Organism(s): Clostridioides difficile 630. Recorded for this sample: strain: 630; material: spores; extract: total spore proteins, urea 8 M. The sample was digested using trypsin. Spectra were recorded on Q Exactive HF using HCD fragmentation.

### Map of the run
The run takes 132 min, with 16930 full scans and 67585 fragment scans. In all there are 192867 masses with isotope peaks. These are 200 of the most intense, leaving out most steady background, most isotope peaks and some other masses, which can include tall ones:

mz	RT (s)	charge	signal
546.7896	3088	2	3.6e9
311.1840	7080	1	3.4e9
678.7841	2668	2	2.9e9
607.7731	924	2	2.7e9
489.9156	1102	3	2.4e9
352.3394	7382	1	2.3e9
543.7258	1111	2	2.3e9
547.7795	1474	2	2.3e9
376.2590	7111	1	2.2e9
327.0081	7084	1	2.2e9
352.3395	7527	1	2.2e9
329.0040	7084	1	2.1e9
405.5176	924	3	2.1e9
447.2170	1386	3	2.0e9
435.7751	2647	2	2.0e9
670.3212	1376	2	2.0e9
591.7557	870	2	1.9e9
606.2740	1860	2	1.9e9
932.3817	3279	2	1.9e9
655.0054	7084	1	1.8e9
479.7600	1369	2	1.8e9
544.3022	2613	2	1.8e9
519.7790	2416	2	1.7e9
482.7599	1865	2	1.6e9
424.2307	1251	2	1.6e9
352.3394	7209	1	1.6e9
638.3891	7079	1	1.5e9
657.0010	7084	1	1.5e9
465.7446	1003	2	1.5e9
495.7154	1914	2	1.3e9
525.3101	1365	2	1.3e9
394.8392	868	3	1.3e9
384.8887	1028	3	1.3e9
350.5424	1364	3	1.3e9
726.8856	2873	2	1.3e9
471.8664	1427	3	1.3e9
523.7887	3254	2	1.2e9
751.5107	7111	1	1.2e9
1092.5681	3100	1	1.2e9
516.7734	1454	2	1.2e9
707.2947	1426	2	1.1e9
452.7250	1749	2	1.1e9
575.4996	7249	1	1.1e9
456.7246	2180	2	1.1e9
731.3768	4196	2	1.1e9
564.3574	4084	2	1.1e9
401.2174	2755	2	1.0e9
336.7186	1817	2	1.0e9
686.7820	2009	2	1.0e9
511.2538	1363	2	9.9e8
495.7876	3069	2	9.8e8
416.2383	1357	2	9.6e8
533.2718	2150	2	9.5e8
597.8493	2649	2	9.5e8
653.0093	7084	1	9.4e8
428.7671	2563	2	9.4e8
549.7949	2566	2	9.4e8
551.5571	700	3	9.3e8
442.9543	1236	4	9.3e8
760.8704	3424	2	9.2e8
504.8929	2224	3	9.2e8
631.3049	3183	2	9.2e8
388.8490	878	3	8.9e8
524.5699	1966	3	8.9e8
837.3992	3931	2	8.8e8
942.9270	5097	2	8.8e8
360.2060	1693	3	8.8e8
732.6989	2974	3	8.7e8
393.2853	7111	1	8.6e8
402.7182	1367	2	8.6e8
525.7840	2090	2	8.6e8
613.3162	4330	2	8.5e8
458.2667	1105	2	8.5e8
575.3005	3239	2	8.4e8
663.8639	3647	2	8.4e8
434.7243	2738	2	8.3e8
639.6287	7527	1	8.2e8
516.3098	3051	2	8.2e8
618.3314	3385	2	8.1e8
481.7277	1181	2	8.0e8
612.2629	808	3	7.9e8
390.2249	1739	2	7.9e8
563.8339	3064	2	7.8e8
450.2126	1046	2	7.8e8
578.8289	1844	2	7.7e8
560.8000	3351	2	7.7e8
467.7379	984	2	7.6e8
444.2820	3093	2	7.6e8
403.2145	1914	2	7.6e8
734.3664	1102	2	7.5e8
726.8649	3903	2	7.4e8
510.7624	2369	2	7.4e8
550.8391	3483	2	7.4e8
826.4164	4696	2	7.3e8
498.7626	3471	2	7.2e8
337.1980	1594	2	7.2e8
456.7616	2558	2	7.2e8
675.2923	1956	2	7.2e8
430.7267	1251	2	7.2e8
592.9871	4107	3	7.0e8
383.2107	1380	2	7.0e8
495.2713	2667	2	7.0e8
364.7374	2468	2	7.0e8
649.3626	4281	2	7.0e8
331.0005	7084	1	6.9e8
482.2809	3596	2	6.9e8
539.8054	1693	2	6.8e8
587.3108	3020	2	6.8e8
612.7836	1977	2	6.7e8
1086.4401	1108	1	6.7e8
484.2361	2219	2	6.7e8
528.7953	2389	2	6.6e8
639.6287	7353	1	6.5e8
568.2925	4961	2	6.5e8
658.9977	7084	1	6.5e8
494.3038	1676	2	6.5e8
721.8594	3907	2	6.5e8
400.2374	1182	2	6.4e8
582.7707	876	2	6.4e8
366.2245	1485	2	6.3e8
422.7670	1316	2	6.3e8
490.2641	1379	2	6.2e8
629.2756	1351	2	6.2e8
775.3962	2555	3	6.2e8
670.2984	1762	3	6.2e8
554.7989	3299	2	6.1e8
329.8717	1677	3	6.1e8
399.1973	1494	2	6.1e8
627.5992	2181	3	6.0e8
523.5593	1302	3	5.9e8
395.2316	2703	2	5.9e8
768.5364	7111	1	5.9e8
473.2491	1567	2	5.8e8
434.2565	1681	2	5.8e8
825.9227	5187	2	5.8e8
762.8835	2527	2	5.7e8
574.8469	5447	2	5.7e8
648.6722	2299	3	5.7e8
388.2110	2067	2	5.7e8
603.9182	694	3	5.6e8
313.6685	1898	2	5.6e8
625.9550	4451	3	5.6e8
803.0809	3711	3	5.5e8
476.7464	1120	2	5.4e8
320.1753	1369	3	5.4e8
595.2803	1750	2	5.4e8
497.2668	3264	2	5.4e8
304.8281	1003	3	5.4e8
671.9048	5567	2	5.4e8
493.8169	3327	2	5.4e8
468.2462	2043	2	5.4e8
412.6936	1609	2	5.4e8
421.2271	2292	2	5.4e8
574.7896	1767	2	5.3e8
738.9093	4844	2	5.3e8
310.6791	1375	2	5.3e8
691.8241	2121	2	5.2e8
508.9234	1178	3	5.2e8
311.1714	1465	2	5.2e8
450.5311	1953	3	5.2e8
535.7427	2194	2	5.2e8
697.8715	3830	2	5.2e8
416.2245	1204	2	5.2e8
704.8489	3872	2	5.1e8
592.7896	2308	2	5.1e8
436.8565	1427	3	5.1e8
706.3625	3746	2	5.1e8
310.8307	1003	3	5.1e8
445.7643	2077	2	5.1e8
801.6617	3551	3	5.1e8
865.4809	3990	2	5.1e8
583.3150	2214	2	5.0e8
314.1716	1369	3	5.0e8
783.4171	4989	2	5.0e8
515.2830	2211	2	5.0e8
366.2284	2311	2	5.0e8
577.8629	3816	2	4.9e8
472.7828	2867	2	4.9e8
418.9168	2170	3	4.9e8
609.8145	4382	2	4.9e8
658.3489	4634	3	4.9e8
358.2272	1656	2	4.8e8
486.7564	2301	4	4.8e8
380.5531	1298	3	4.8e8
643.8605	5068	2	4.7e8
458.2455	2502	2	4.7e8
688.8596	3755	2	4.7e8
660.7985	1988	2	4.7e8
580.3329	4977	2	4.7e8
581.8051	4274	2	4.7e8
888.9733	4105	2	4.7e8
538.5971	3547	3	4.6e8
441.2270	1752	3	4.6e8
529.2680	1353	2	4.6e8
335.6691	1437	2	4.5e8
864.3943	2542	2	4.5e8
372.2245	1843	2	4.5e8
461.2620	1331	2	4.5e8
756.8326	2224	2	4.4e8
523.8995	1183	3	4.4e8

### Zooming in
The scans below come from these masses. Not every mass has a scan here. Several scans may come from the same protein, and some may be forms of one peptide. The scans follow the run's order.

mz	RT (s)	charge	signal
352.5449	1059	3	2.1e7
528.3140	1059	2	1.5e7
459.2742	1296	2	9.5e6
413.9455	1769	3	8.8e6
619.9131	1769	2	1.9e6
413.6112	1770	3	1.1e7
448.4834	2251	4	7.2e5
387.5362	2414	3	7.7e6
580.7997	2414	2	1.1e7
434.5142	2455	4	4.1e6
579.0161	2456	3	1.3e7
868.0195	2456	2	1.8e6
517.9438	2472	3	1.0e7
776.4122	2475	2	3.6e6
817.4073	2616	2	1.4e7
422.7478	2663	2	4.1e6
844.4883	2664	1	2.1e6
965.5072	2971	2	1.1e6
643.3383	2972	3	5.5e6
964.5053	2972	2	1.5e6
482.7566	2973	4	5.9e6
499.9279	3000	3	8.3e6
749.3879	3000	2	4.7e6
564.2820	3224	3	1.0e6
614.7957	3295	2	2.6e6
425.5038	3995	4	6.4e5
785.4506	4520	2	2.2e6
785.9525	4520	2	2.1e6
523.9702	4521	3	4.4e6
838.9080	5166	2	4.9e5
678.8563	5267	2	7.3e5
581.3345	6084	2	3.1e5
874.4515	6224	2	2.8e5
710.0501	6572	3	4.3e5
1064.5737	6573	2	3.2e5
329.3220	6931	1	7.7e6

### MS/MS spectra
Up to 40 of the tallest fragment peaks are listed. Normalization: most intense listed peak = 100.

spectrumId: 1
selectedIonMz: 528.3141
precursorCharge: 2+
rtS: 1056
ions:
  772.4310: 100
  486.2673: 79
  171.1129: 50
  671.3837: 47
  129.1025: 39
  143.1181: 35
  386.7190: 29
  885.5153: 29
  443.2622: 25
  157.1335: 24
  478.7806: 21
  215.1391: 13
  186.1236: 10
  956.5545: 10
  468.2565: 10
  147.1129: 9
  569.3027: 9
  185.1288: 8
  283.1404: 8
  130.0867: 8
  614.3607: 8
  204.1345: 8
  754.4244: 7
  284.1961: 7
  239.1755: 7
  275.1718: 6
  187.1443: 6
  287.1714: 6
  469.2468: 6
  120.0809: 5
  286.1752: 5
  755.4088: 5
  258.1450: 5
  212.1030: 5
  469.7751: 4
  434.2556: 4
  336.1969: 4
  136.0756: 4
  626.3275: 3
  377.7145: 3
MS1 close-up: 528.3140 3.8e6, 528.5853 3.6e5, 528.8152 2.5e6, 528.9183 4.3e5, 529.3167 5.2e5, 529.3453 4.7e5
Proposed peptides:
1. VAITGKPNAGK (prob. 99%)
Labelled peaks: [(129.1025, "y1-H2O"), (130.0867, "y1-NH3"), (143.1181, "a2"), (147.1129, "y1"), (157.1335, "int(AI-CO)"), (171.1129, "b2"), (185.1288, "int(AI)"), (186.1236, "y2-H2O"), (187.1443, "int(IT-CO)"), (204.1345, "y2"), (212.1030, "int(PN)"), (215.1391, "int(IT)"), (258.1450, "y3-NH3"), (275.1718, "y3"), (283.1404, "int(PNA)"), (284.1961, "b3"), (286.1752, "int(AIT)"), (287.1714, "int(TGK)"), (336.1969, "y7^2"), (377.7145, "y8-H2O^2"), (386.7190, "y8^2"), (434.2556, "y9-H2O^2"), (443.2622, "y9^2"), (469.7751, "y10-H2O^2"), (478.7806, "y10^2"), (486.2673, "y5"), (614.3607, "y6"), (671.3837, "y7"), (754.4244, "y8-H2O"), (755.4088, "y8-NH3"), (772.4310, "y8"), (885.5153, "y9"), (956.5545, "y10")]

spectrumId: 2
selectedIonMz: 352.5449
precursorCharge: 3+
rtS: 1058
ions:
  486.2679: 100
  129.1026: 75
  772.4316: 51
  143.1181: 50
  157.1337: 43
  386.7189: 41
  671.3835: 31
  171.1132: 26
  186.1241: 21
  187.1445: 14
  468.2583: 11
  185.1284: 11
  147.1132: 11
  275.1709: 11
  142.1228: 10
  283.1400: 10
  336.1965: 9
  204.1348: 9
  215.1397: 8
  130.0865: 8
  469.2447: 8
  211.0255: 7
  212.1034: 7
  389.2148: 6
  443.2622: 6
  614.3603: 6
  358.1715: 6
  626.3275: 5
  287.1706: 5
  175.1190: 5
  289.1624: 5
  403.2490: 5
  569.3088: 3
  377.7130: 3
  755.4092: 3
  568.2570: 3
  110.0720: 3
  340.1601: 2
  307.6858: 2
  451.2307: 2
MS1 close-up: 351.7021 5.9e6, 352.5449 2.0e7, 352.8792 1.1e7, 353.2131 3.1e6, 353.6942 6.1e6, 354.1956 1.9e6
The same neutral mass as scan 1, at another charge and at about the same time. Recurring here: that scan's y3, y5, y6, y7, y7^2, y8, y8^2 and y9^2.
Proposed peptides:
1. VAITGKPNAGK (prob. 99%)
Labelled peaks: [(129.1026, "y1-H2O"), (130.0865, "y1-NH3"), (143.1181, "a2"), (147.1132, "y1"), (157.1337, "int(AI-CO)"), (171.1132, "b2"), (185.1284, "int(AI)"), (186.1241, "y2-H2O"), (187.1445, "int(IT-CO)"), (204.1348, "y2"), (212.1034, "int(PN)"), (215.1397, "int(IT)"), (275.1709, "y3"), (283.1400, "int(PNA)"), (287.1706, "int(TGK)"), (307.6858, "y6^2"), (336.1965, "y7^2"), (340.1601, "int(PNAG)"), (377.7130, "y8-H2O^2"), (386.7189, "y8^2"), (389.2148, "y4"), (443.2622, "y9^2"), (469.2447, "y5-NH3"), (486.2679, "y5"), (614.3603, "y6"), (671.3835, "y7"), (755.4092, "y8-NH3"), (772.4316, "y8")]

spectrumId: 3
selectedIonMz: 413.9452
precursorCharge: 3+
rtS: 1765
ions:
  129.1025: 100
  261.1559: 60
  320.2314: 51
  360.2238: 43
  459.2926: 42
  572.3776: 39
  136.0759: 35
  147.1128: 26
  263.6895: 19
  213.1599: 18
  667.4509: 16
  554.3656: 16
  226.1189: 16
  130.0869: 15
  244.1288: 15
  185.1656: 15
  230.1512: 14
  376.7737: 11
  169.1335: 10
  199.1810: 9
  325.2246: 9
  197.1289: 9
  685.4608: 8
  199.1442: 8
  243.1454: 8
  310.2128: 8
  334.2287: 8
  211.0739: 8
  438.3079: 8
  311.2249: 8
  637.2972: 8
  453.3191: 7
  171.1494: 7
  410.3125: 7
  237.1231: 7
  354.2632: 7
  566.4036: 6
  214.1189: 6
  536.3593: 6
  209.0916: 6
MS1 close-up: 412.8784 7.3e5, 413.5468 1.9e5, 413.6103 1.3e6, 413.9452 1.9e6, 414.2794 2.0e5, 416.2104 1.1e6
Proposed peptides:
1. TKKPVILVVNK at M+1 (prob. 99%)
Labelled peaks: [(129.1025, "y1-H2O"), (130.0869, "y1-NH3"), (147.1128, "y1"), (169.1335, "int(PV-CO)"), (171.1494, "int(VV-CO)"), (185.1656, "int(VI-CO)"), (197.1289, "int(PV)"), (199.1442, "int(VV)"), (213.1599, "int(VI)"), (214.1189, "int(VN)"), (230.1512, "b2"), (243.1454, "y2-H2O"), (244.1288, "y2-NH3"), (261.1559, "y2"), (310.2128, "int(PVI)"), (325.2246, "b6-H2O^2"), (334.2287, "b6^2"), (360.2238, "y3"), (438.3079, "int(KPVI)"), (453.3191, "int(KKPV)"), (459.2926, "y4"), (536.3593, "b5-H2O"), (554.3656, "b5"), (572.3776, "y5"), (667.4509, "b6"), (685.4608, "y6")]

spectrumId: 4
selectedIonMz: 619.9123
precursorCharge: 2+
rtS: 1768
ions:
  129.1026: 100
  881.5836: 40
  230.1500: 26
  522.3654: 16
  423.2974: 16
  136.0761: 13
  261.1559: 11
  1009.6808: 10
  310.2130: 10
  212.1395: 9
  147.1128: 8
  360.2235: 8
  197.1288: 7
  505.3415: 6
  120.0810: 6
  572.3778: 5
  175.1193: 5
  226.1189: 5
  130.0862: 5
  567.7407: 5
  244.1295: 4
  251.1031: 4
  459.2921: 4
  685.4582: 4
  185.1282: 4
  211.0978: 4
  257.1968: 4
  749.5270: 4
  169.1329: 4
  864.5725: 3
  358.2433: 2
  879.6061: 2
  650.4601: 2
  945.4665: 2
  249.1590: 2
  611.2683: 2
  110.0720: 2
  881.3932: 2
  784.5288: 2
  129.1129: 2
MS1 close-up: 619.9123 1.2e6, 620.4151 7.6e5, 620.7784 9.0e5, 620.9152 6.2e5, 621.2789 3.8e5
Proposed peptides:
1. TKKPVILVVNK (prob. 99%)
Labelled peaks: [(129.1026, "y1-H2O"), (130.0862, "y1-NH3"), (147.1128, "y1"), (169.1329, "int(PV-CO)"), (197.1288, "int(PV)"), (212.1395, "b2-H2O"), (230.1500, "b2"), (244.1295, "y2-NH3"), (257.1968, "int(KK)"), (261.1559, "y2"), (310.2130, "int(PVI)"), (358.2433, "b3"), (360.2235, "y3"), (423.2974, "int(PVIL)"), (459.2921, "y4"), (505.3415, "y9^2"), (522.3654, "int(PVILV)"), (572.3778, "y5"), (685.4582, "y6"), (784.5288, "y7"), (879.6061, "b8"), (881.5836, "y8"), (1009.6808, "y9")]

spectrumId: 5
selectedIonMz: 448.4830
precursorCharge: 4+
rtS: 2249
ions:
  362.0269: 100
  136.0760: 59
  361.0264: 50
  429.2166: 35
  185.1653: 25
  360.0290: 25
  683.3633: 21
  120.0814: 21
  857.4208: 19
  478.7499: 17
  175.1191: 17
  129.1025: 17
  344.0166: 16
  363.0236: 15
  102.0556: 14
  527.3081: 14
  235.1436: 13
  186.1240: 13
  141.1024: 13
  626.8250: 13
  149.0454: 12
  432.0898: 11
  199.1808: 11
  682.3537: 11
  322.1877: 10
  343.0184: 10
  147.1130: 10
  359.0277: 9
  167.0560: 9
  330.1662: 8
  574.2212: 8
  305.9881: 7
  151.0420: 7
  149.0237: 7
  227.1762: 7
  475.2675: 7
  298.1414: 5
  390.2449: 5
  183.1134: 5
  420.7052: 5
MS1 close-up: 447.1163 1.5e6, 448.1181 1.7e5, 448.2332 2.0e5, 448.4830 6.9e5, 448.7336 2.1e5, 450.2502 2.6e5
Proposed peptides:
1. ILDTVEYVSNEHSKR at M+1 (prob. 90%)
Labelled peaks: [(102.0556, "imm E"), (136.0760, "imm Y"), (175.1191, "y1"), (199.1808, "a2"), (227.1762, "b2"), (330.1662, "int(LDT)"), (390.2449, "y3"), (420.7052, "y7-NH3^2"), (429.2166, "y7^2"), (478.7499, "y8^2"), (527.3081, "y4"), (857.4208, "y7")]

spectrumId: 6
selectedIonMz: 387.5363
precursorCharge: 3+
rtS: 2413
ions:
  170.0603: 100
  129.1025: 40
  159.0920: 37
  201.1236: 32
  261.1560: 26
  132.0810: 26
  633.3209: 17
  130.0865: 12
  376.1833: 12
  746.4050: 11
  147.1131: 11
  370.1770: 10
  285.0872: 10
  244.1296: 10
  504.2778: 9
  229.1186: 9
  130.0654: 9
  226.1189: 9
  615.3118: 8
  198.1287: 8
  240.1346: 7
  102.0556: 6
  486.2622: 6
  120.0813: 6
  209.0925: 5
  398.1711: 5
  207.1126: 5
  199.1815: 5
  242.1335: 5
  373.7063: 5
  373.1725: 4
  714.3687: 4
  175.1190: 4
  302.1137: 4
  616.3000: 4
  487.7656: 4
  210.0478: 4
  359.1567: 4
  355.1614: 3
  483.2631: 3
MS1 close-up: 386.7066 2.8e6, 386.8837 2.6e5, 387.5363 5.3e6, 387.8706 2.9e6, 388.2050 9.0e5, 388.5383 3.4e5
Proposed peptides:
1. WDLIEKDNK (prob. 99%)
Labelled peaks: [(102.0556, "imm E"), (129.1025, "y1-H2O"), (130.0865, "y1-NH3"), (147.1131, "y1"), (159.0920, "imm W"), (244.1296, "y2-NH3"), (261.1560, "y2"), (302.1137, "b2"), (355.1614, "int(EKD-H2O)"), (359.1567, "y3-NH3"), (373.1725, "int(EKD)"), (373.7063, "y6^2"), (376.1833, "y3"), (486.2622, "y4-H2O"), (487.7656, "y8^2"), (504.2778, "y4"), (615.3118, "y5-H2O"), (616.3000, "y5-NH3"), (633.3209, "y5"), (746.4050, "y6")]

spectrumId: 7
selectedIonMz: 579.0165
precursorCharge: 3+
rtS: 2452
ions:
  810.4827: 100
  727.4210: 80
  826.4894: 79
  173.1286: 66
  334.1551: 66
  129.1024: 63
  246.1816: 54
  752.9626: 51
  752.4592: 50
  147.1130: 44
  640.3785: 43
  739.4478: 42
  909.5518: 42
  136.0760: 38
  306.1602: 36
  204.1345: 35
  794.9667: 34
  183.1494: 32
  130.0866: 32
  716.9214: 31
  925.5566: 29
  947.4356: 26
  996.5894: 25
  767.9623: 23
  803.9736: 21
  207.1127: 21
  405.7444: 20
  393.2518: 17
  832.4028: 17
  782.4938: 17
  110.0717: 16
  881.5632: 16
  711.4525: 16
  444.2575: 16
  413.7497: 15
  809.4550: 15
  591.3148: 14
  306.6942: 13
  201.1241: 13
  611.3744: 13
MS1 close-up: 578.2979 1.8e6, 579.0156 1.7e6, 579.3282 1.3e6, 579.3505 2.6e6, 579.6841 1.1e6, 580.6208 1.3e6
Proposed peptides:
1. SISRPVVAVVGRPNVGK (prob. 99%)
Labelled peaks: [(129.1024, "y1-H2O"), (130.0866, "y1-NH3"), (147.1130, "y1"), (173.1286, "a2"), (201.1241, "b2"), (204.1345, "y2"), (405.7444, "b8^2"), (413.7497, "y8^2"), (444.2575, "b4"), (611.3744, "b12^2"), (640.3785, "b6"), (711.4525, "a7"), (716.9214, "b14^2"), (727.4210, "y7"), (739.4478, "b7"), (767.9623, "y15^2"), (782.4938, "a8"), (794.9667, "b16^2"), (809.4550, "y8-NH3"), (810.4827, "b8"), (826.4894, "y8"), (909.5518, "b9"), (925.5566, "y9"), (996.5894, "y10")]

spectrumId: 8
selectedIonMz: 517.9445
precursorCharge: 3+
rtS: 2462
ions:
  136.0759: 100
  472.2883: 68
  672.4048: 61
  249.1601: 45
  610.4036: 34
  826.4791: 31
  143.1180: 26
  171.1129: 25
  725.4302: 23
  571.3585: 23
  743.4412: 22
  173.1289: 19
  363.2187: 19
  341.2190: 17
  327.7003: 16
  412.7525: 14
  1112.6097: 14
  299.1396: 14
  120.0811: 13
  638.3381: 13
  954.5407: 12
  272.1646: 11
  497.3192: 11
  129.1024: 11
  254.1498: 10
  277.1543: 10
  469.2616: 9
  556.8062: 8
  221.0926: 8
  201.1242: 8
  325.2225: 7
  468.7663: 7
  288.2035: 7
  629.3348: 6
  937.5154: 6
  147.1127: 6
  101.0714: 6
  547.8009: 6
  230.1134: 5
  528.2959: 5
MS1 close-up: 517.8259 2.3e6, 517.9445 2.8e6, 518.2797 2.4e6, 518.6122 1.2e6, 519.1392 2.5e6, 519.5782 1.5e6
Proposed peptides:
1. IYYGTQTDIRPPK (prob. 99%)
Labelled peaks: [(101.0714, "imm Q"), (129.1024, "y1-H2O"), (136.0759, "imm Y"), (147.1127, "y1"), (171.1129, "y3^2"), (221.0926, "int(YG)"), (230.1134, "int(TQ)"), (249.1601, "y4^2"), (277.1543, "b2"), (341.2190, "y3"), (363.2187, "y6^2"), (468.7663, "y8-H2O^2"), (469.2616, "y8-NH3^2"), (497.3192, "y4"), (528.2959, "y9^2"), (547.8009, "y10-H2O^2"), (556.8062, "y10^2"), (610.4036, "y5"), (629.3348, "y11-H2O^2"), (638.3381, "y11^2"), (725.4302, "y6"), (826.4791, "y7"), (937.5154, "y8-NH3"), (954.5407, "y8"), (1112.6097, "y10")]

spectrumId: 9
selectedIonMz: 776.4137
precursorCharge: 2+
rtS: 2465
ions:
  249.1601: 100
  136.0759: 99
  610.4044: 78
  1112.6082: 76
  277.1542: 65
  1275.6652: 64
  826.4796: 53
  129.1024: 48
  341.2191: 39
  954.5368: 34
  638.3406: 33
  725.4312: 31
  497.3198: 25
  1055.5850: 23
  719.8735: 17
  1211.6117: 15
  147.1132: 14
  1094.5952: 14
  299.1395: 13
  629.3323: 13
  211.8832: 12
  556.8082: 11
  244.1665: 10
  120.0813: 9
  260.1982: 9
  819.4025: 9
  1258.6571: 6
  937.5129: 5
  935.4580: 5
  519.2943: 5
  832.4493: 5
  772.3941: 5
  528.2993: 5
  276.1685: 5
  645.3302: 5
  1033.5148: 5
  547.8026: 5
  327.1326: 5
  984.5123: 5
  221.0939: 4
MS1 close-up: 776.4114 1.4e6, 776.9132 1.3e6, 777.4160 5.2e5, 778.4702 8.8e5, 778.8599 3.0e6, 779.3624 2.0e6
Same neutral mass as scan 8, at another charge and at about the same time. Shared peaks include scan 8's y5, y6, y7, y8, y9^2, y10, y10^2 and y11^2.
Proposed peptides:
1. IYYGTQTDIRPPK (prob. 99%)
Labelled peaks: [(129.1024, "y1-H2O"), (136.0759, "imm Y"), (147.1132, "y1"), (221.0939, "int(YG)"), (244.1665, "y2"), (249.1601, "a2"), (277.1542, "b2"), (299.1395, "int(YY-CO)"), (327.1326, "int(YY)"), (341.2191, "y3"), (497.3198, "y4"), (519.2943, "y9-H2O^2"), (528.2993, "y9^2"), (547.8026, "y10-H2O^2"), (556.8082, "y10^2"), (610.4044, "y5"), (629.3323, "y11-H2O^2"), (638.3406, "y11^2"), (719.8735, "y12^2"), (725.4312, "y6"), (826.4796, "y7"), (937.5129, "y8-NH3"), (954.5368, "y8"), (1055.5850, "y9"), (1094.5952, "y10-H2O"), (1112.6082, "y10"), (1211.6117, "b10"), (1258.6571, "y11-NH3"), (1275.6652, "y11")]

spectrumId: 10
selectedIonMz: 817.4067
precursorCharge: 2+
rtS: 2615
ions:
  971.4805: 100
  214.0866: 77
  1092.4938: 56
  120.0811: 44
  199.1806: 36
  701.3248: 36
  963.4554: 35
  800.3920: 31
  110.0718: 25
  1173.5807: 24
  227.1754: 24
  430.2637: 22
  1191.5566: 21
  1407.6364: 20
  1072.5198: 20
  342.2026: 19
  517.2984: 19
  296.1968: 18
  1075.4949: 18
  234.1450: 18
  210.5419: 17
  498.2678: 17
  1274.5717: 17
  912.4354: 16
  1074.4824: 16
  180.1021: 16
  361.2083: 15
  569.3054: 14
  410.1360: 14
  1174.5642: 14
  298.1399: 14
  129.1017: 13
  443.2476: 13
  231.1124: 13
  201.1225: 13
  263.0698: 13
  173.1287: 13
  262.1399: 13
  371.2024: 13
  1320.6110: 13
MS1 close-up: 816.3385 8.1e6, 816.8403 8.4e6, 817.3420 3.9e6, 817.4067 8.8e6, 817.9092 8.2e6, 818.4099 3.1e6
Proposed peptides:
1. ILDTVEYVSNEHSK (prob. 99%)
Labelled peaks: [(110.0718, "imm H"), (129.1017, "y1-H2O"), (199.1806, "a2"), (227.1754, "b2"), (234.1450, "y2"), (342.2026, "b3"), (371.2024, "y3"), (443.2476, "b4"), (701.3248, "y6"), (800.3920, "y7"), (963.4554, "y8"), (1074.4824, "y9-H2O"), (1075.4949, "y9-H2O 13C"), (1092.4938, "y9"), (1191.5566, "y10"), (1407.6364, "y12")]
Probably mixed in: FM[Oxidation]DM[Oxidation]YDLDAHVDK (2+), giving y2 262.1399, y3 361.2083, b3 410.1360, y4 498.2678, y5 569.3054

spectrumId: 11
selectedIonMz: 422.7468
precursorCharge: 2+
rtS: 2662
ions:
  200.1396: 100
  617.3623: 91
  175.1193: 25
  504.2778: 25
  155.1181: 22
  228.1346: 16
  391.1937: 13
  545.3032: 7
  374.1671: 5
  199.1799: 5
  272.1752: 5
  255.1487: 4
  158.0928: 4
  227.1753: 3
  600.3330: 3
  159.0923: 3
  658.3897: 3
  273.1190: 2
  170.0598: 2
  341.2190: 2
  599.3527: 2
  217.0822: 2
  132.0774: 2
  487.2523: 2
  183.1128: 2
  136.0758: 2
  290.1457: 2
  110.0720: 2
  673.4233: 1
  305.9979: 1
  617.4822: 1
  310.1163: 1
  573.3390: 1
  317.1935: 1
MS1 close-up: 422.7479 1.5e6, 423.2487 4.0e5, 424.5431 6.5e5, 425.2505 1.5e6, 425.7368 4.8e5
Proposed peptides:
1. LNLLTDR (prob. 85%)
2. INLTLDR (prob. 5%)
More than one sequence is compatible with the scan.
Labelled peaks (best match): [(158.0928, "y1-NH3"), (175.1193, "y1"), (199.1799, "int(LL-CO)"), (200.1396, "a2"), (217.0822, "int(TD)"), (227.1753, "int(LL)"), (228.1346, "b2"), (273.1190, "y2-NH3"), (290.1457, "y2"), (341.2190, "b3"), (374.1671, "y3-NH3"), (391.1937, "y3"), (487.2523, "y4-NH3"), (504.2778, "y4"), (599.3527, "y5-H2O"), (600.3330, "y5-NH3"), (617.3623, "y5")]

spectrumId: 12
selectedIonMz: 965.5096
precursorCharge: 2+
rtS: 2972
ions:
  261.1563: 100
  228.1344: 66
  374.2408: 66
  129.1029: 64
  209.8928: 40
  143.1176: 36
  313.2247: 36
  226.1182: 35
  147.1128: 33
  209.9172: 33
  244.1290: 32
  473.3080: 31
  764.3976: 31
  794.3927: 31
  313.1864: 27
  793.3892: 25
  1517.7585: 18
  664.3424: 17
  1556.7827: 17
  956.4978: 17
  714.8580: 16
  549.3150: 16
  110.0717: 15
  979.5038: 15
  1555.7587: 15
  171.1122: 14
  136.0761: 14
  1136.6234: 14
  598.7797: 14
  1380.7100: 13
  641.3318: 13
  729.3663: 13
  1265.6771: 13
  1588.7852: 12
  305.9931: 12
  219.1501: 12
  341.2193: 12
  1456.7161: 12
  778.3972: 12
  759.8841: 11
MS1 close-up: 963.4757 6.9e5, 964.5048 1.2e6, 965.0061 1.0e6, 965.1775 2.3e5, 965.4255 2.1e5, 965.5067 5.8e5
Proposed peptides:
1. VAGIAHDEGKGC[Carbamidomethyl]IFVINK at M+2 (prob. 99%)
Labelled peaks: [(110.0717, "imm H"), (129.1029, "y1-H2O"), (143.1176, "a2"), (147.1128, "y1"), (171.1122, "b2"), (228.1344, "b3"), (244.1290, "y2-NH3"), (261.1563, "y2"), (313.1864, "int(AGIA)"), (313.2247, "a4"), (341.2193, "b4"), (374.2408, "y3"), (473.3080, "y4"), (549.3150, "b6"), (664.3424, "b7"), (793.3892, "b8"), (794.3927, "b8 13C")]

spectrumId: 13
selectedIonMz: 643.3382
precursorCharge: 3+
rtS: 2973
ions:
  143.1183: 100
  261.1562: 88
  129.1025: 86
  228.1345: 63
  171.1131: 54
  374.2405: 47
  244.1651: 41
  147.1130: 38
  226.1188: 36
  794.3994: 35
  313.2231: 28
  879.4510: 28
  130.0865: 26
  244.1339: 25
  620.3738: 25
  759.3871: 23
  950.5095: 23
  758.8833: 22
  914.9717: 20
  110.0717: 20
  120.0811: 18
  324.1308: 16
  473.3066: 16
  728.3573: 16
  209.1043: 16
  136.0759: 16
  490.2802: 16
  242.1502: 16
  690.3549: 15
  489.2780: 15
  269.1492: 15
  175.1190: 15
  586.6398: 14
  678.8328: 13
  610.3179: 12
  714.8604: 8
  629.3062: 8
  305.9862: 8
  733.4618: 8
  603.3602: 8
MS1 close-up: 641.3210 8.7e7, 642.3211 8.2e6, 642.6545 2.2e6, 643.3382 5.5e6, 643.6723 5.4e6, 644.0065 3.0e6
Proposed peptides:
1. VAGIAHDEGKGC[Carbamidomethyl]IFVINK (prob. 99%)
Labelled peaks: [(110.0717, "imm H"), (120.0811, "imm F"), (129.1025, "y1-H2O"), (130.0865, "y1-NH3"), (143.1183, "a2"), (147.1130, "y1"), (171.1131, "b2"), (209.1043, "int(AH)"), (228.1345, "b3"), (242.1502, "int(AGI)"), (261.1562, "y2"), (324.1308, "int(AHD)"), (374.2405, "y3"), (473.3066, "y4"), (586.6398, "y16^3"), (610.3179, "y17^3"), (620.3738, "y5"), (690.3549, "y12^2"), (728.3573, "b14^2"), (733.4618, "y6"), (758.8833, "y13^2"), (759.3871, "y13^2 13C"), (794.3994, "y14^2"), (879.4510, "y16^2"), (914.9717, "y17^2"), (950.5095, "y8")]

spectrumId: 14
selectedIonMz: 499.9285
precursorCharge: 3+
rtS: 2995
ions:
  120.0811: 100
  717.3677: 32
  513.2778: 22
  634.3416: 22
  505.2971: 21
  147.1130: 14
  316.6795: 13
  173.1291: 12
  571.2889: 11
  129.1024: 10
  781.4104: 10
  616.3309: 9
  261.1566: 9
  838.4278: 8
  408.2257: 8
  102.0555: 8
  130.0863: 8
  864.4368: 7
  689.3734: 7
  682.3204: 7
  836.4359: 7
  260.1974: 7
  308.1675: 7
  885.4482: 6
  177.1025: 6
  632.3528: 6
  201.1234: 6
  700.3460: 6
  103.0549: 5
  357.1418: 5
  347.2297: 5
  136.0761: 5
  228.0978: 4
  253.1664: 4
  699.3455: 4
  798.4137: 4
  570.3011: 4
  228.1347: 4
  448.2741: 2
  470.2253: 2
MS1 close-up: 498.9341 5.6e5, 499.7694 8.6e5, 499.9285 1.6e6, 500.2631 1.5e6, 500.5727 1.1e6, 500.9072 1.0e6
Proposed peptides:
1. IRENFGFEGTSIK (prob. 99%)
Labelled peaks: [(102.0555, "imm E"), (120.0811, "imm F"), (129.1024, "y1-H2O"), (130.0863, "y1-NH3"), (147.1130, "y1"), (173.1291, "int(SI-CO)"), (201.1234, "int(SI)"), (253.1664, "b2-NH3"), (260.1974, "y2"), (347.2297, "y3"), (448.2741, "y4"), (505.2971, "y5"), (513.2778, "b4"), (616.3309, "y6-H2O"), (634.3416, "y6"), (689.3734, "a6"), (700.3460, "b6-NH3"), (717.3677, "b6"), (781.4104, "y7"), (838.4278, "y8"), (864.4368, "b7")]

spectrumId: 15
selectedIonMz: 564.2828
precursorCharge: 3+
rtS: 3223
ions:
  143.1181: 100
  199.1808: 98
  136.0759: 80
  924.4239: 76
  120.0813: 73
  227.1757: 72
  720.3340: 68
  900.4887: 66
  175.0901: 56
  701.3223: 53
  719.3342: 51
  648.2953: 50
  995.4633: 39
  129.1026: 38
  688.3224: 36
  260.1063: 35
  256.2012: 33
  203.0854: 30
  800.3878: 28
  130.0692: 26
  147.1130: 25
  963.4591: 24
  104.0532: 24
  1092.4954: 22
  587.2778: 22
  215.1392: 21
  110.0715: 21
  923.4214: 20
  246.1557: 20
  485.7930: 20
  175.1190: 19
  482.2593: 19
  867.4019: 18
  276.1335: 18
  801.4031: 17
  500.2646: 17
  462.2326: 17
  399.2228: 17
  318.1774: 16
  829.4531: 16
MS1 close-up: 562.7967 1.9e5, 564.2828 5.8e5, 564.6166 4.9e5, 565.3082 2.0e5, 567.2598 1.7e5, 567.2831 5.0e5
Against scan 10, this peptide measures about 57.03 Da heavier. The peaks in common include that scan's y6, y7, y8 and y9. Moved by the same mass: that scan's b3 to 399.2228, b4 to 500.2646.
Proposed peptides:
1. [Carbamidomethyl]-ILDTVEYVSNEHSK (prob. 60%)
2. ILD[Carbamidomethyl]TVEYVSNEHSK (prob. 30%)
Same sequence; the site is what is uncertain.
Labelled peaks (best match): [(110.0715, "imm H"), (129.1026, "y1-H2O"), (136.0759, "imm Y"), (143.1181, "a1"), (147.1130, "y1"), (256.2012, "a2"), (399.2228, "b3"), (482.2593, "b4-H2O"), (500.2646, "b4"), (587.2778, "y10-H2O^2"), (701.3223, "y6"), (720.3340, "b12-H2O^2"), (800.3878, "y7"), (963.4591, "y8"), (1092.4954, "y9")]

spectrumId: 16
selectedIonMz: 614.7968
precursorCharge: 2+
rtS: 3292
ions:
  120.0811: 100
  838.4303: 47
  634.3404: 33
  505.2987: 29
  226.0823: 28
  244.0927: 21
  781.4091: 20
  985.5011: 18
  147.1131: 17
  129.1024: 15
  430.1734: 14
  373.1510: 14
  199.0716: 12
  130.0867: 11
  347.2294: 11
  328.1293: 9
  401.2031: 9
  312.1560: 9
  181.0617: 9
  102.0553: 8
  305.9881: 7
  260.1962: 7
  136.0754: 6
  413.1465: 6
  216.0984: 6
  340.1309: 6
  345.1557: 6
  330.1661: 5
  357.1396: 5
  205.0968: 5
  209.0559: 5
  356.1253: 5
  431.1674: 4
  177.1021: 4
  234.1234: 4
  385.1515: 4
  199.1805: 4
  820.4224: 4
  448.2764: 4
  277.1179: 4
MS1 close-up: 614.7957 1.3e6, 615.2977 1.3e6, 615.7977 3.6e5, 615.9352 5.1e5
Compared with scan 14, the neutral mass is about 269.18 Da lighter. The peaks in common include that scan's y1, y2, y3, y4, y5, y6, y7 and y8. Moved by the same mass: scan 14's b4 to 244.0927 (b2 here).
Proposed peptides:
1. ENFGFEGTSIK (prob. 99%)
Labelled peaks: [(102.0553, "a1"), (120.0811, "imm F"), (129.1024, "y1-H2O"), (130.0867, "y1-NH3"), (147.1131, "y1"), (177.1021, "int(FG-CO)"), (205.0968, "int(FG)"), (216.0984, "a2"), (226.0823, "b2-H2O"), (244.0927, "b2"), (260.1962, "y2"), (277.1179, "int(FE)"), (347.2294, "y3"), (373.1510, "b3-H2O"), (430.1734, "b4-H2O"), (448.2764, "y4"), (505.2987, "y5"), (634.3404, "y6"), (781.4091, "y7"), (820.4224, "y8-H2O"), (838.4303, "y8"), (985.5011, "y9")]

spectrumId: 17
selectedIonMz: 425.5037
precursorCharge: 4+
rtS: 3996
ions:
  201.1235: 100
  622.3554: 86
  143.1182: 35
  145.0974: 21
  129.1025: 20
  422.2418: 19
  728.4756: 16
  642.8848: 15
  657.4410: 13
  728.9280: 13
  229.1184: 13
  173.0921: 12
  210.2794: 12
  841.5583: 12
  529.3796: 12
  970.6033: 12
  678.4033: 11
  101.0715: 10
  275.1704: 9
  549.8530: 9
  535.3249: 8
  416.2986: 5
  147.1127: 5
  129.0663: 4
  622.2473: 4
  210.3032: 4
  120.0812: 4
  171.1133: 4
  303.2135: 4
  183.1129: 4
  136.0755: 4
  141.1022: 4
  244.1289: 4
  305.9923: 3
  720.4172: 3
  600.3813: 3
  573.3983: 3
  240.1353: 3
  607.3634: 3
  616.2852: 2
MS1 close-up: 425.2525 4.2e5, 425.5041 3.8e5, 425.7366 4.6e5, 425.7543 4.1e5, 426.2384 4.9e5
Proposed peptides:
1. AGITAADKEIAQLLRK at M+1 (prob. 99%)
Labelled peaks: [(101.0715, "a2"), (129.0663, "b2"), (129.1025, "y1-H2O"), (147.1127, "y1"), (244.1289, "int(TAA)"), (303.2135, "y2"), (416.2986, "y3"), (529.3796, "y4"), (549.8530, "y9^2"), (607.3634, "y10^2"), (642.8848, "y11^2"), (657.4410, "y5"), (678.4033, "y12^2"), (720.4172, "y13-NH3^2"), (728.4756, "y6"), (728.9280, "y13^2"), (841.5583, "y7"), (970.6033, "y8")]

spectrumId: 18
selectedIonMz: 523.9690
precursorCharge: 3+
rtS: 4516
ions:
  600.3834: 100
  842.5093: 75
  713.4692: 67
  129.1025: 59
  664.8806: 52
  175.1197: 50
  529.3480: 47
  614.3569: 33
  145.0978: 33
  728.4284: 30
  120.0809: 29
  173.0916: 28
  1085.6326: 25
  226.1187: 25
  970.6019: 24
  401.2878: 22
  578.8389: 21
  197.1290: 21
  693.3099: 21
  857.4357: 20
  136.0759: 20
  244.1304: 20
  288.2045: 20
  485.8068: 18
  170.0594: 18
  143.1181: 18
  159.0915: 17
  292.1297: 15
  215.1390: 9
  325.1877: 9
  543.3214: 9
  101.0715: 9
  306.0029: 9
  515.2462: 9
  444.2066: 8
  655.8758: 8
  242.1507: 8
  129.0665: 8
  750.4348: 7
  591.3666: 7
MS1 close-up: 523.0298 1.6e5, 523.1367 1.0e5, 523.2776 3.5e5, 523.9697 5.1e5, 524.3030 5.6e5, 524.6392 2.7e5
Proposed peptides:
1. AGITAADKEIAQLLR (prob. 99%)
Labelled peaks: [(101.0715, "a2"), (129.0665, "b2"), (145.0978, "int(TA-CO)"), (173.0916, "int(TA)"), (175.1197, "y1"), (197.1290, "int(IT-H2O)"), (215.1390, "int(IT)"), (242.1507, "b3"), (244.1304, "int(DK)"), (288.2045, "y2"), (325.1877, "b4-H2O"), (401.2878, "y3"), (444.2066, "int(ADKE)"), (485.8068, "y8^2"), (529.3480, "y4"), (543.3214, "y9^2"), (578.8389, "y10^2"), (600.3834, "y5"), (614.3569, "y11^2"), (655.8758, "y12-H2O^2"), (664.8806, "y12^2"), (713.4692, "y6"), (842.5093, "y7"), (857.4357, "b9"), (970.6019, "y8"), (1085.6326, "y9")]

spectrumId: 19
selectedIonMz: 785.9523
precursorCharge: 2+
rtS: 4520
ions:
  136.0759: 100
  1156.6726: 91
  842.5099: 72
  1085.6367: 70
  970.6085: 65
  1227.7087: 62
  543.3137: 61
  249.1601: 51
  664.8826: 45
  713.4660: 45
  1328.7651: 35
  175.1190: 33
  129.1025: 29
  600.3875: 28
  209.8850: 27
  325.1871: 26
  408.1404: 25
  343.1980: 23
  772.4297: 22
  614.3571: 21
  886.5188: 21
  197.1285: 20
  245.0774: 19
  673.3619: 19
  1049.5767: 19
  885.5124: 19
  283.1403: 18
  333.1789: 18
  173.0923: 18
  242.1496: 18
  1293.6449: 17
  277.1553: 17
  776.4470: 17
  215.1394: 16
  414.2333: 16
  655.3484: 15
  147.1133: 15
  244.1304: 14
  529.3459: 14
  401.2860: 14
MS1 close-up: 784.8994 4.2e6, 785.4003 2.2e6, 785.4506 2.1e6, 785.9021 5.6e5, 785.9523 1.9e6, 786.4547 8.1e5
Proposed peptides:
1. AGITAADKEIAQLLR at M+1 (prob. 99%)
Labelled peaks: [(173.0923, "int(TA)"), (175.1190, "y1"), (197.1285, "int(IT-H2O)"), (215.1394, "int(IT)"), (242.1496, "b3"), (244.1304, "int(DK)"), (325.1871, "b4-H2O"), (343.1980, "b4"), (401.2860, "y3"), (414.2333, "b5"), (529.3459, "y4"), (543.3137, "y9^2"), (600.3875, "y5"), (614.3571, "y11^2"), (664.8826, "y12^2"), (713.4660, "y6"), (776.4470, "precursor-H2O^2"), (842.5099, "y7"), (970.6085, "y8"), (1085.6367, "y9"), (1156.6726, "y10"), (1227.7087, "y11"), (1328.7651, "y12")]

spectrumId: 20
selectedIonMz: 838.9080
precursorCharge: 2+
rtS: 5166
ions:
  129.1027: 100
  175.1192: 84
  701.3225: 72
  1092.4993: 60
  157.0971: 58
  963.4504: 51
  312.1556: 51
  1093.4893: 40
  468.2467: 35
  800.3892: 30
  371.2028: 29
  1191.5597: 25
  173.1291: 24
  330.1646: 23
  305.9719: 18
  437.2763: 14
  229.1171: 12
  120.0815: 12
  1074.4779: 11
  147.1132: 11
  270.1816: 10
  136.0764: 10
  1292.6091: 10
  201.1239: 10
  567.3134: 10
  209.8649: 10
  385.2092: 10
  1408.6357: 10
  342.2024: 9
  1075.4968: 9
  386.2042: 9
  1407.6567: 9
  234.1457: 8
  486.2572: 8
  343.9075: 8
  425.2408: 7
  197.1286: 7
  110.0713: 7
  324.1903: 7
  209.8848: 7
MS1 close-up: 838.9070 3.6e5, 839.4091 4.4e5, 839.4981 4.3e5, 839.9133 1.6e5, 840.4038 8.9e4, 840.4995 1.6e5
Compared with scan 10, the neutral mass is about 43.00 Da heavier. The peaks in common include scan 10's y2, y3, y6, y7, y8, y9, y10 and y12. Moved by the same mass: scan 10's b2 to 270.1816, b3 to 385.2092, b4 to 486.2572.
Proposed peptides:
1. [Carbamyl]-ILDTVEYVSNEHSK (prob. 90%)
Labelled peaks: [(110.0713, "imm H"), (129.1027, "a1"), (136.0764, "imm Y"), (147.1132, "y1"), (157.0971, "b1"), (173.1291, "int(TV-CO)"), (201.1239, "int(TV)"), (229.1171, "int(LD)"), (234.1457, "y2"), (270.1816, "b2"), (312.1556, "int(LDT-H2O)"), (330.1646, "int(LDT)"), (371.2028, "y3"), (385.2092, "b3"), (468.2467, "b4-H2O"), (486.2572, "b4"), (567.3134, "b5-H2O"), (701.3225, "y6"), (800.3892, "y7"), (963.4504, "y8"), (1074.4779, "y9-H2O"), (1092.4993, "y9"), (1191.5597, "y10"), (1292.6091, "y11"), (1407.6567, "y12")]

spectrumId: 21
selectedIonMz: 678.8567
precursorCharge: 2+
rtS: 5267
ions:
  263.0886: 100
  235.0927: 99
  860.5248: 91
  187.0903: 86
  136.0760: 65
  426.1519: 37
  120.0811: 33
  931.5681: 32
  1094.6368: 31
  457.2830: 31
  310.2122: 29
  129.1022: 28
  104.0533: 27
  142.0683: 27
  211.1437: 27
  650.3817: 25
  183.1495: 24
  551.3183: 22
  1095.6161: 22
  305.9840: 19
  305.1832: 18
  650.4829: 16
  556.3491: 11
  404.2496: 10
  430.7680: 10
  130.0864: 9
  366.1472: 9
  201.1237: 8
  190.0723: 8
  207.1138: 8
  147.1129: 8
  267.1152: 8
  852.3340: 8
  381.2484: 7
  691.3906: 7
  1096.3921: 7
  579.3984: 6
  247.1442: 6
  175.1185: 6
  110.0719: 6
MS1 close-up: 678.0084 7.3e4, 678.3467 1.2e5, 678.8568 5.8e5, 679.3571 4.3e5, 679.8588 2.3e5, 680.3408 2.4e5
Proposed peptides:
1. MMYAPIVFVSAK (prob. 99%)
Labelled peaks: [(104.0533, "imm M"), (120.0811, "imm F"), (129.1022, "y1-H2O"), (130.0864, "y1-NH3"), (136.0760, "imm Y"), (147.1129, "y1"), (183.1495, "int(PI-CO)"), (201.1237, "y2-NH3"), (211.1437, "int(PI)"), (235.0927, "a2"), (247.1442, "int(VF)"), (263.0886, "b2"), (305.1832, "y3"), (310.2122, "int(PIV)"), (366.1472, "int(MYA)"), (381.2484, "int(APIV)"), (404.2496, "y4"), (426.1519, "b3"), (430.7680, "y8^2"), (457.2830, "y9-H2O^2"), (551.3183, "y5"), (556.3491, "int(PIVFV)"), (650.3817, "y6"), (860.5248, "y8"), (931.5681, "y9"), (1094.6368, "y10")]

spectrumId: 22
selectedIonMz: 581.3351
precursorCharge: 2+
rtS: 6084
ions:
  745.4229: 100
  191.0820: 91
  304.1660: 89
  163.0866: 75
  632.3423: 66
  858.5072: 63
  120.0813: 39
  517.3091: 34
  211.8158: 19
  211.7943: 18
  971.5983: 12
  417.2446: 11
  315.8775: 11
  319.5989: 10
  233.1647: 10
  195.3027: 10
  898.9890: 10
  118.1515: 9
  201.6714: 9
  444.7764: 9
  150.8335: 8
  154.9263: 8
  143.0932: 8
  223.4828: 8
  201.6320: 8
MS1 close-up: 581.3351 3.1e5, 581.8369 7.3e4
Proposed peptides:
1. [Carbamyl]-FLLIDTAGLR (prob. 90%)
Labelled peaks: [(120.0813, "imm F"), (163.0866, "a1"), (191.0820, "b1"), (304.1660, "b2"), (417.2446, "b3"), (517.3091, "y5"), (632.3423, "y6"), (745.4229, "y7"), (858.5072, "y8"), (971.5983, "y9")]

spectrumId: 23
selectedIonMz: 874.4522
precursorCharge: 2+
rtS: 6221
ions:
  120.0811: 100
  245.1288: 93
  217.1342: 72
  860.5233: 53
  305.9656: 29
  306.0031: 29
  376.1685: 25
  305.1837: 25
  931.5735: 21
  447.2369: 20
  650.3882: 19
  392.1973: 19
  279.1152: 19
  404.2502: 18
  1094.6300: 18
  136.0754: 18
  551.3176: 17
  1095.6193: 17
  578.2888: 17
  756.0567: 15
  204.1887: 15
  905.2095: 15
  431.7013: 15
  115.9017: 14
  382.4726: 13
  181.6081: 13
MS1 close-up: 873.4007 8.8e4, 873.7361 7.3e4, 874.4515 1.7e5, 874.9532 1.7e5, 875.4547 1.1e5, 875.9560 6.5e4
Against scan 21, the neutral mass is about 391.19 Da heavier. The peaks in common include scan 21's y3, y4, y5, y6, y8, y9 and y10.
Proposed peptides:
1. FPFMMYAPIVFVSAK (prob. 99%)
Labelled peaks: [(120.0811, "imm F"), (136.0754, "imm Y"), (217.1342, "a2"), (245.1288, "b2"), (279.1152, "int(FM)"), (305.1837, "y3"), (376.1685, "int(PFM)"), (392.1973, "b3"), (404.2502, "y4"), (551.3176, "y5"), (650.3882, "y6"), (860.5233, "y8"), (931.5735, "y9"), (1094.6300, "y10")]

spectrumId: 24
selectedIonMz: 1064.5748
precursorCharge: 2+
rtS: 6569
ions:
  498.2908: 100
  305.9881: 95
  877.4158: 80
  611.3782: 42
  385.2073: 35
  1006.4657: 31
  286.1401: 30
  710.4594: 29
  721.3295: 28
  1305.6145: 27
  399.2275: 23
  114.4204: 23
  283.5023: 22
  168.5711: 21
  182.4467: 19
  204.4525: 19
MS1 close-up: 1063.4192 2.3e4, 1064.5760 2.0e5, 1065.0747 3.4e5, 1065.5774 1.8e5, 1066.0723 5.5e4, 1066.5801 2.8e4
Proposed peptides:
1. ADVVLIVIDALEGVTEQDTK (prob. 90%)
Labelled peaks: [(286.1401, "b3"), (385.2073, "b4"), (498.2908, "b5"), (611.3782, "b6"), (721.3295, "y6"), (877.4158, "y8"), (1006.4657, "y9"), (1305.6145, "y12")]

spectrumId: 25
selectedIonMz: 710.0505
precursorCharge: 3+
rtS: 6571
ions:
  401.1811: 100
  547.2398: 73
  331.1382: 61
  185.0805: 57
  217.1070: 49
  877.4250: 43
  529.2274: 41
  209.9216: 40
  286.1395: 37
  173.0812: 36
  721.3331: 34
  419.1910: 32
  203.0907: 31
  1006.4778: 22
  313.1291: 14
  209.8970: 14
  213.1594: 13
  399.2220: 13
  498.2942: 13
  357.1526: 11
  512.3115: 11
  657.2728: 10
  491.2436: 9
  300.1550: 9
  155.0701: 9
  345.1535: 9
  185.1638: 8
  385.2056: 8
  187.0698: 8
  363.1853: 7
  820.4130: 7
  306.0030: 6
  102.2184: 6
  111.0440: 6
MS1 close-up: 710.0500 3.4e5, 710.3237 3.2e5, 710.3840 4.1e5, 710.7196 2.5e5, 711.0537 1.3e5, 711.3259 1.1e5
The same neutral mass as scan 24, at another charge and at about the same time. Shared peaks include that scan's b3, b4, b5, y6, y8 and y9.
Proposed peptides:
1. ADVVLIVIDALEGVTEQDTK (prob. 99%)
Labelled peaks: [(187.0698, "b2"), (286.1395, "b3"), (300.1550, "int(IDA)"), (363.1853, "y3"), (385.2056, "b4"), (399.2220, "int(VIDA)"), (491.2436, "y4"), (498.2942, "b5"), (721.3331, "y6"), (820.4130, "y7"), (877.4250, "y8"), (1006.4778, "y9")]

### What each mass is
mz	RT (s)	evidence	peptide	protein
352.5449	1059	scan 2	VAITGKPNAGK	der
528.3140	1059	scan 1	VAITGKPNAGK	der
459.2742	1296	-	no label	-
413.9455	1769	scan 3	TKKPVILVVNK at M+1	der
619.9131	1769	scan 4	TKKPVILVVNK	der
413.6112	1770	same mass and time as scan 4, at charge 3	TKKPVILVVNK	der
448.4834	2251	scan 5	ILDTVEYVSNEHSKR at M+1	der
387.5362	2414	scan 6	WDLIEKDNK	der
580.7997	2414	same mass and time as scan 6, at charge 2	WDLIEKDNK	der
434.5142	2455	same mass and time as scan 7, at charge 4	SISRPVVAVVGRPNVGK	der
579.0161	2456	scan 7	SISRPVVAVVGRPNVGK	der
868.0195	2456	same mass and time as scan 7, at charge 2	SISRPVVAVVGRPNVGK	der
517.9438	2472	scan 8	IYYGTQTDIRPPK	der
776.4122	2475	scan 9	IYYGTQTDIRPPK	der
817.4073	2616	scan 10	ILDTVEYVSNEHSK	der
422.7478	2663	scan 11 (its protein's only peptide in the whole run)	LNLLTDR	Virulence-associated E domain-containing protein (A0AB74R1H0) (rests on one peptide)
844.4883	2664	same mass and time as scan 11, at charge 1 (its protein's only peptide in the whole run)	LNLLTDR	Virulence-associated E domain-containing protein (A0AB74R1H0) (rests on one peptide)
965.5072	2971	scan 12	VAGIAHDEGKGC[Carbamidomethyl]IFVINK at M+2	der
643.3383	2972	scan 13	VAGIAHDEGKGC[Carbamidomethyl]IFVINK	der
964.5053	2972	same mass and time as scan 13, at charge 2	VAGIAHDEGKGC[Carbamidomethyl]IFVINK	der
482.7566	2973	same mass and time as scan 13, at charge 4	VAGIAHDEGKGC[Carbamidomethyl]IFVINK	der
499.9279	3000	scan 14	IRENFGFEGTSIK	der
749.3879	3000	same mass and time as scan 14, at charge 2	IRENFGFEGTSIK	der
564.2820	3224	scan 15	[Carbamidomethyl]-ILDTVEYVSNEHSK (site uncertain)	der
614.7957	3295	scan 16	ENFGFEGTSIK	der
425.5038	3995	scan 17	AGITAADKEIAQLLRK at M+1	der
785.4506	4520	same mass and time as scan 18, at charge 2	AGITAADKEIAQLLR	der
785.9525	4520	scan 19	AGITAADKEIAQLLR at M+1	der
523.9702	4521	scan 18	AGITAADKEIAQLLR	der
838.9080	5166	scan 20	[Carbamyl]-ILDTVEYVSNEHSK	der
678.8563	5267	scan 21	MMYAPIVFVSAK	der
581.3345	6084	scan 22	[Carbamyl]-FLLIDTAGLR	der
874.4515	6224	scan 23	FPFMMYAPIVFVSAK	der
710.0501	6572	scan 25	ADVVLIVIDALEGVTEQDTK	der
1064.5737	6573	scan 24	ADVVLIVIDALEGVTEQDTK	der
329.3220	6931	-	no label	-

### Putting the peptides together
- Scans 1, 2, 3, 4, 5, 6, 7, 8, 9, 10, 12, 13, 14, 15, 16, 17, 18, 19, 20, 21, 22, 23, 24 and 25: 16 peptides of GTPase Der (der, Q182W6). These scans cover residues 2-18, 97-123, 181-191, 228-237, 261-307, 320-334, 342-356, 385-397 and 420-432 of its 441 residues.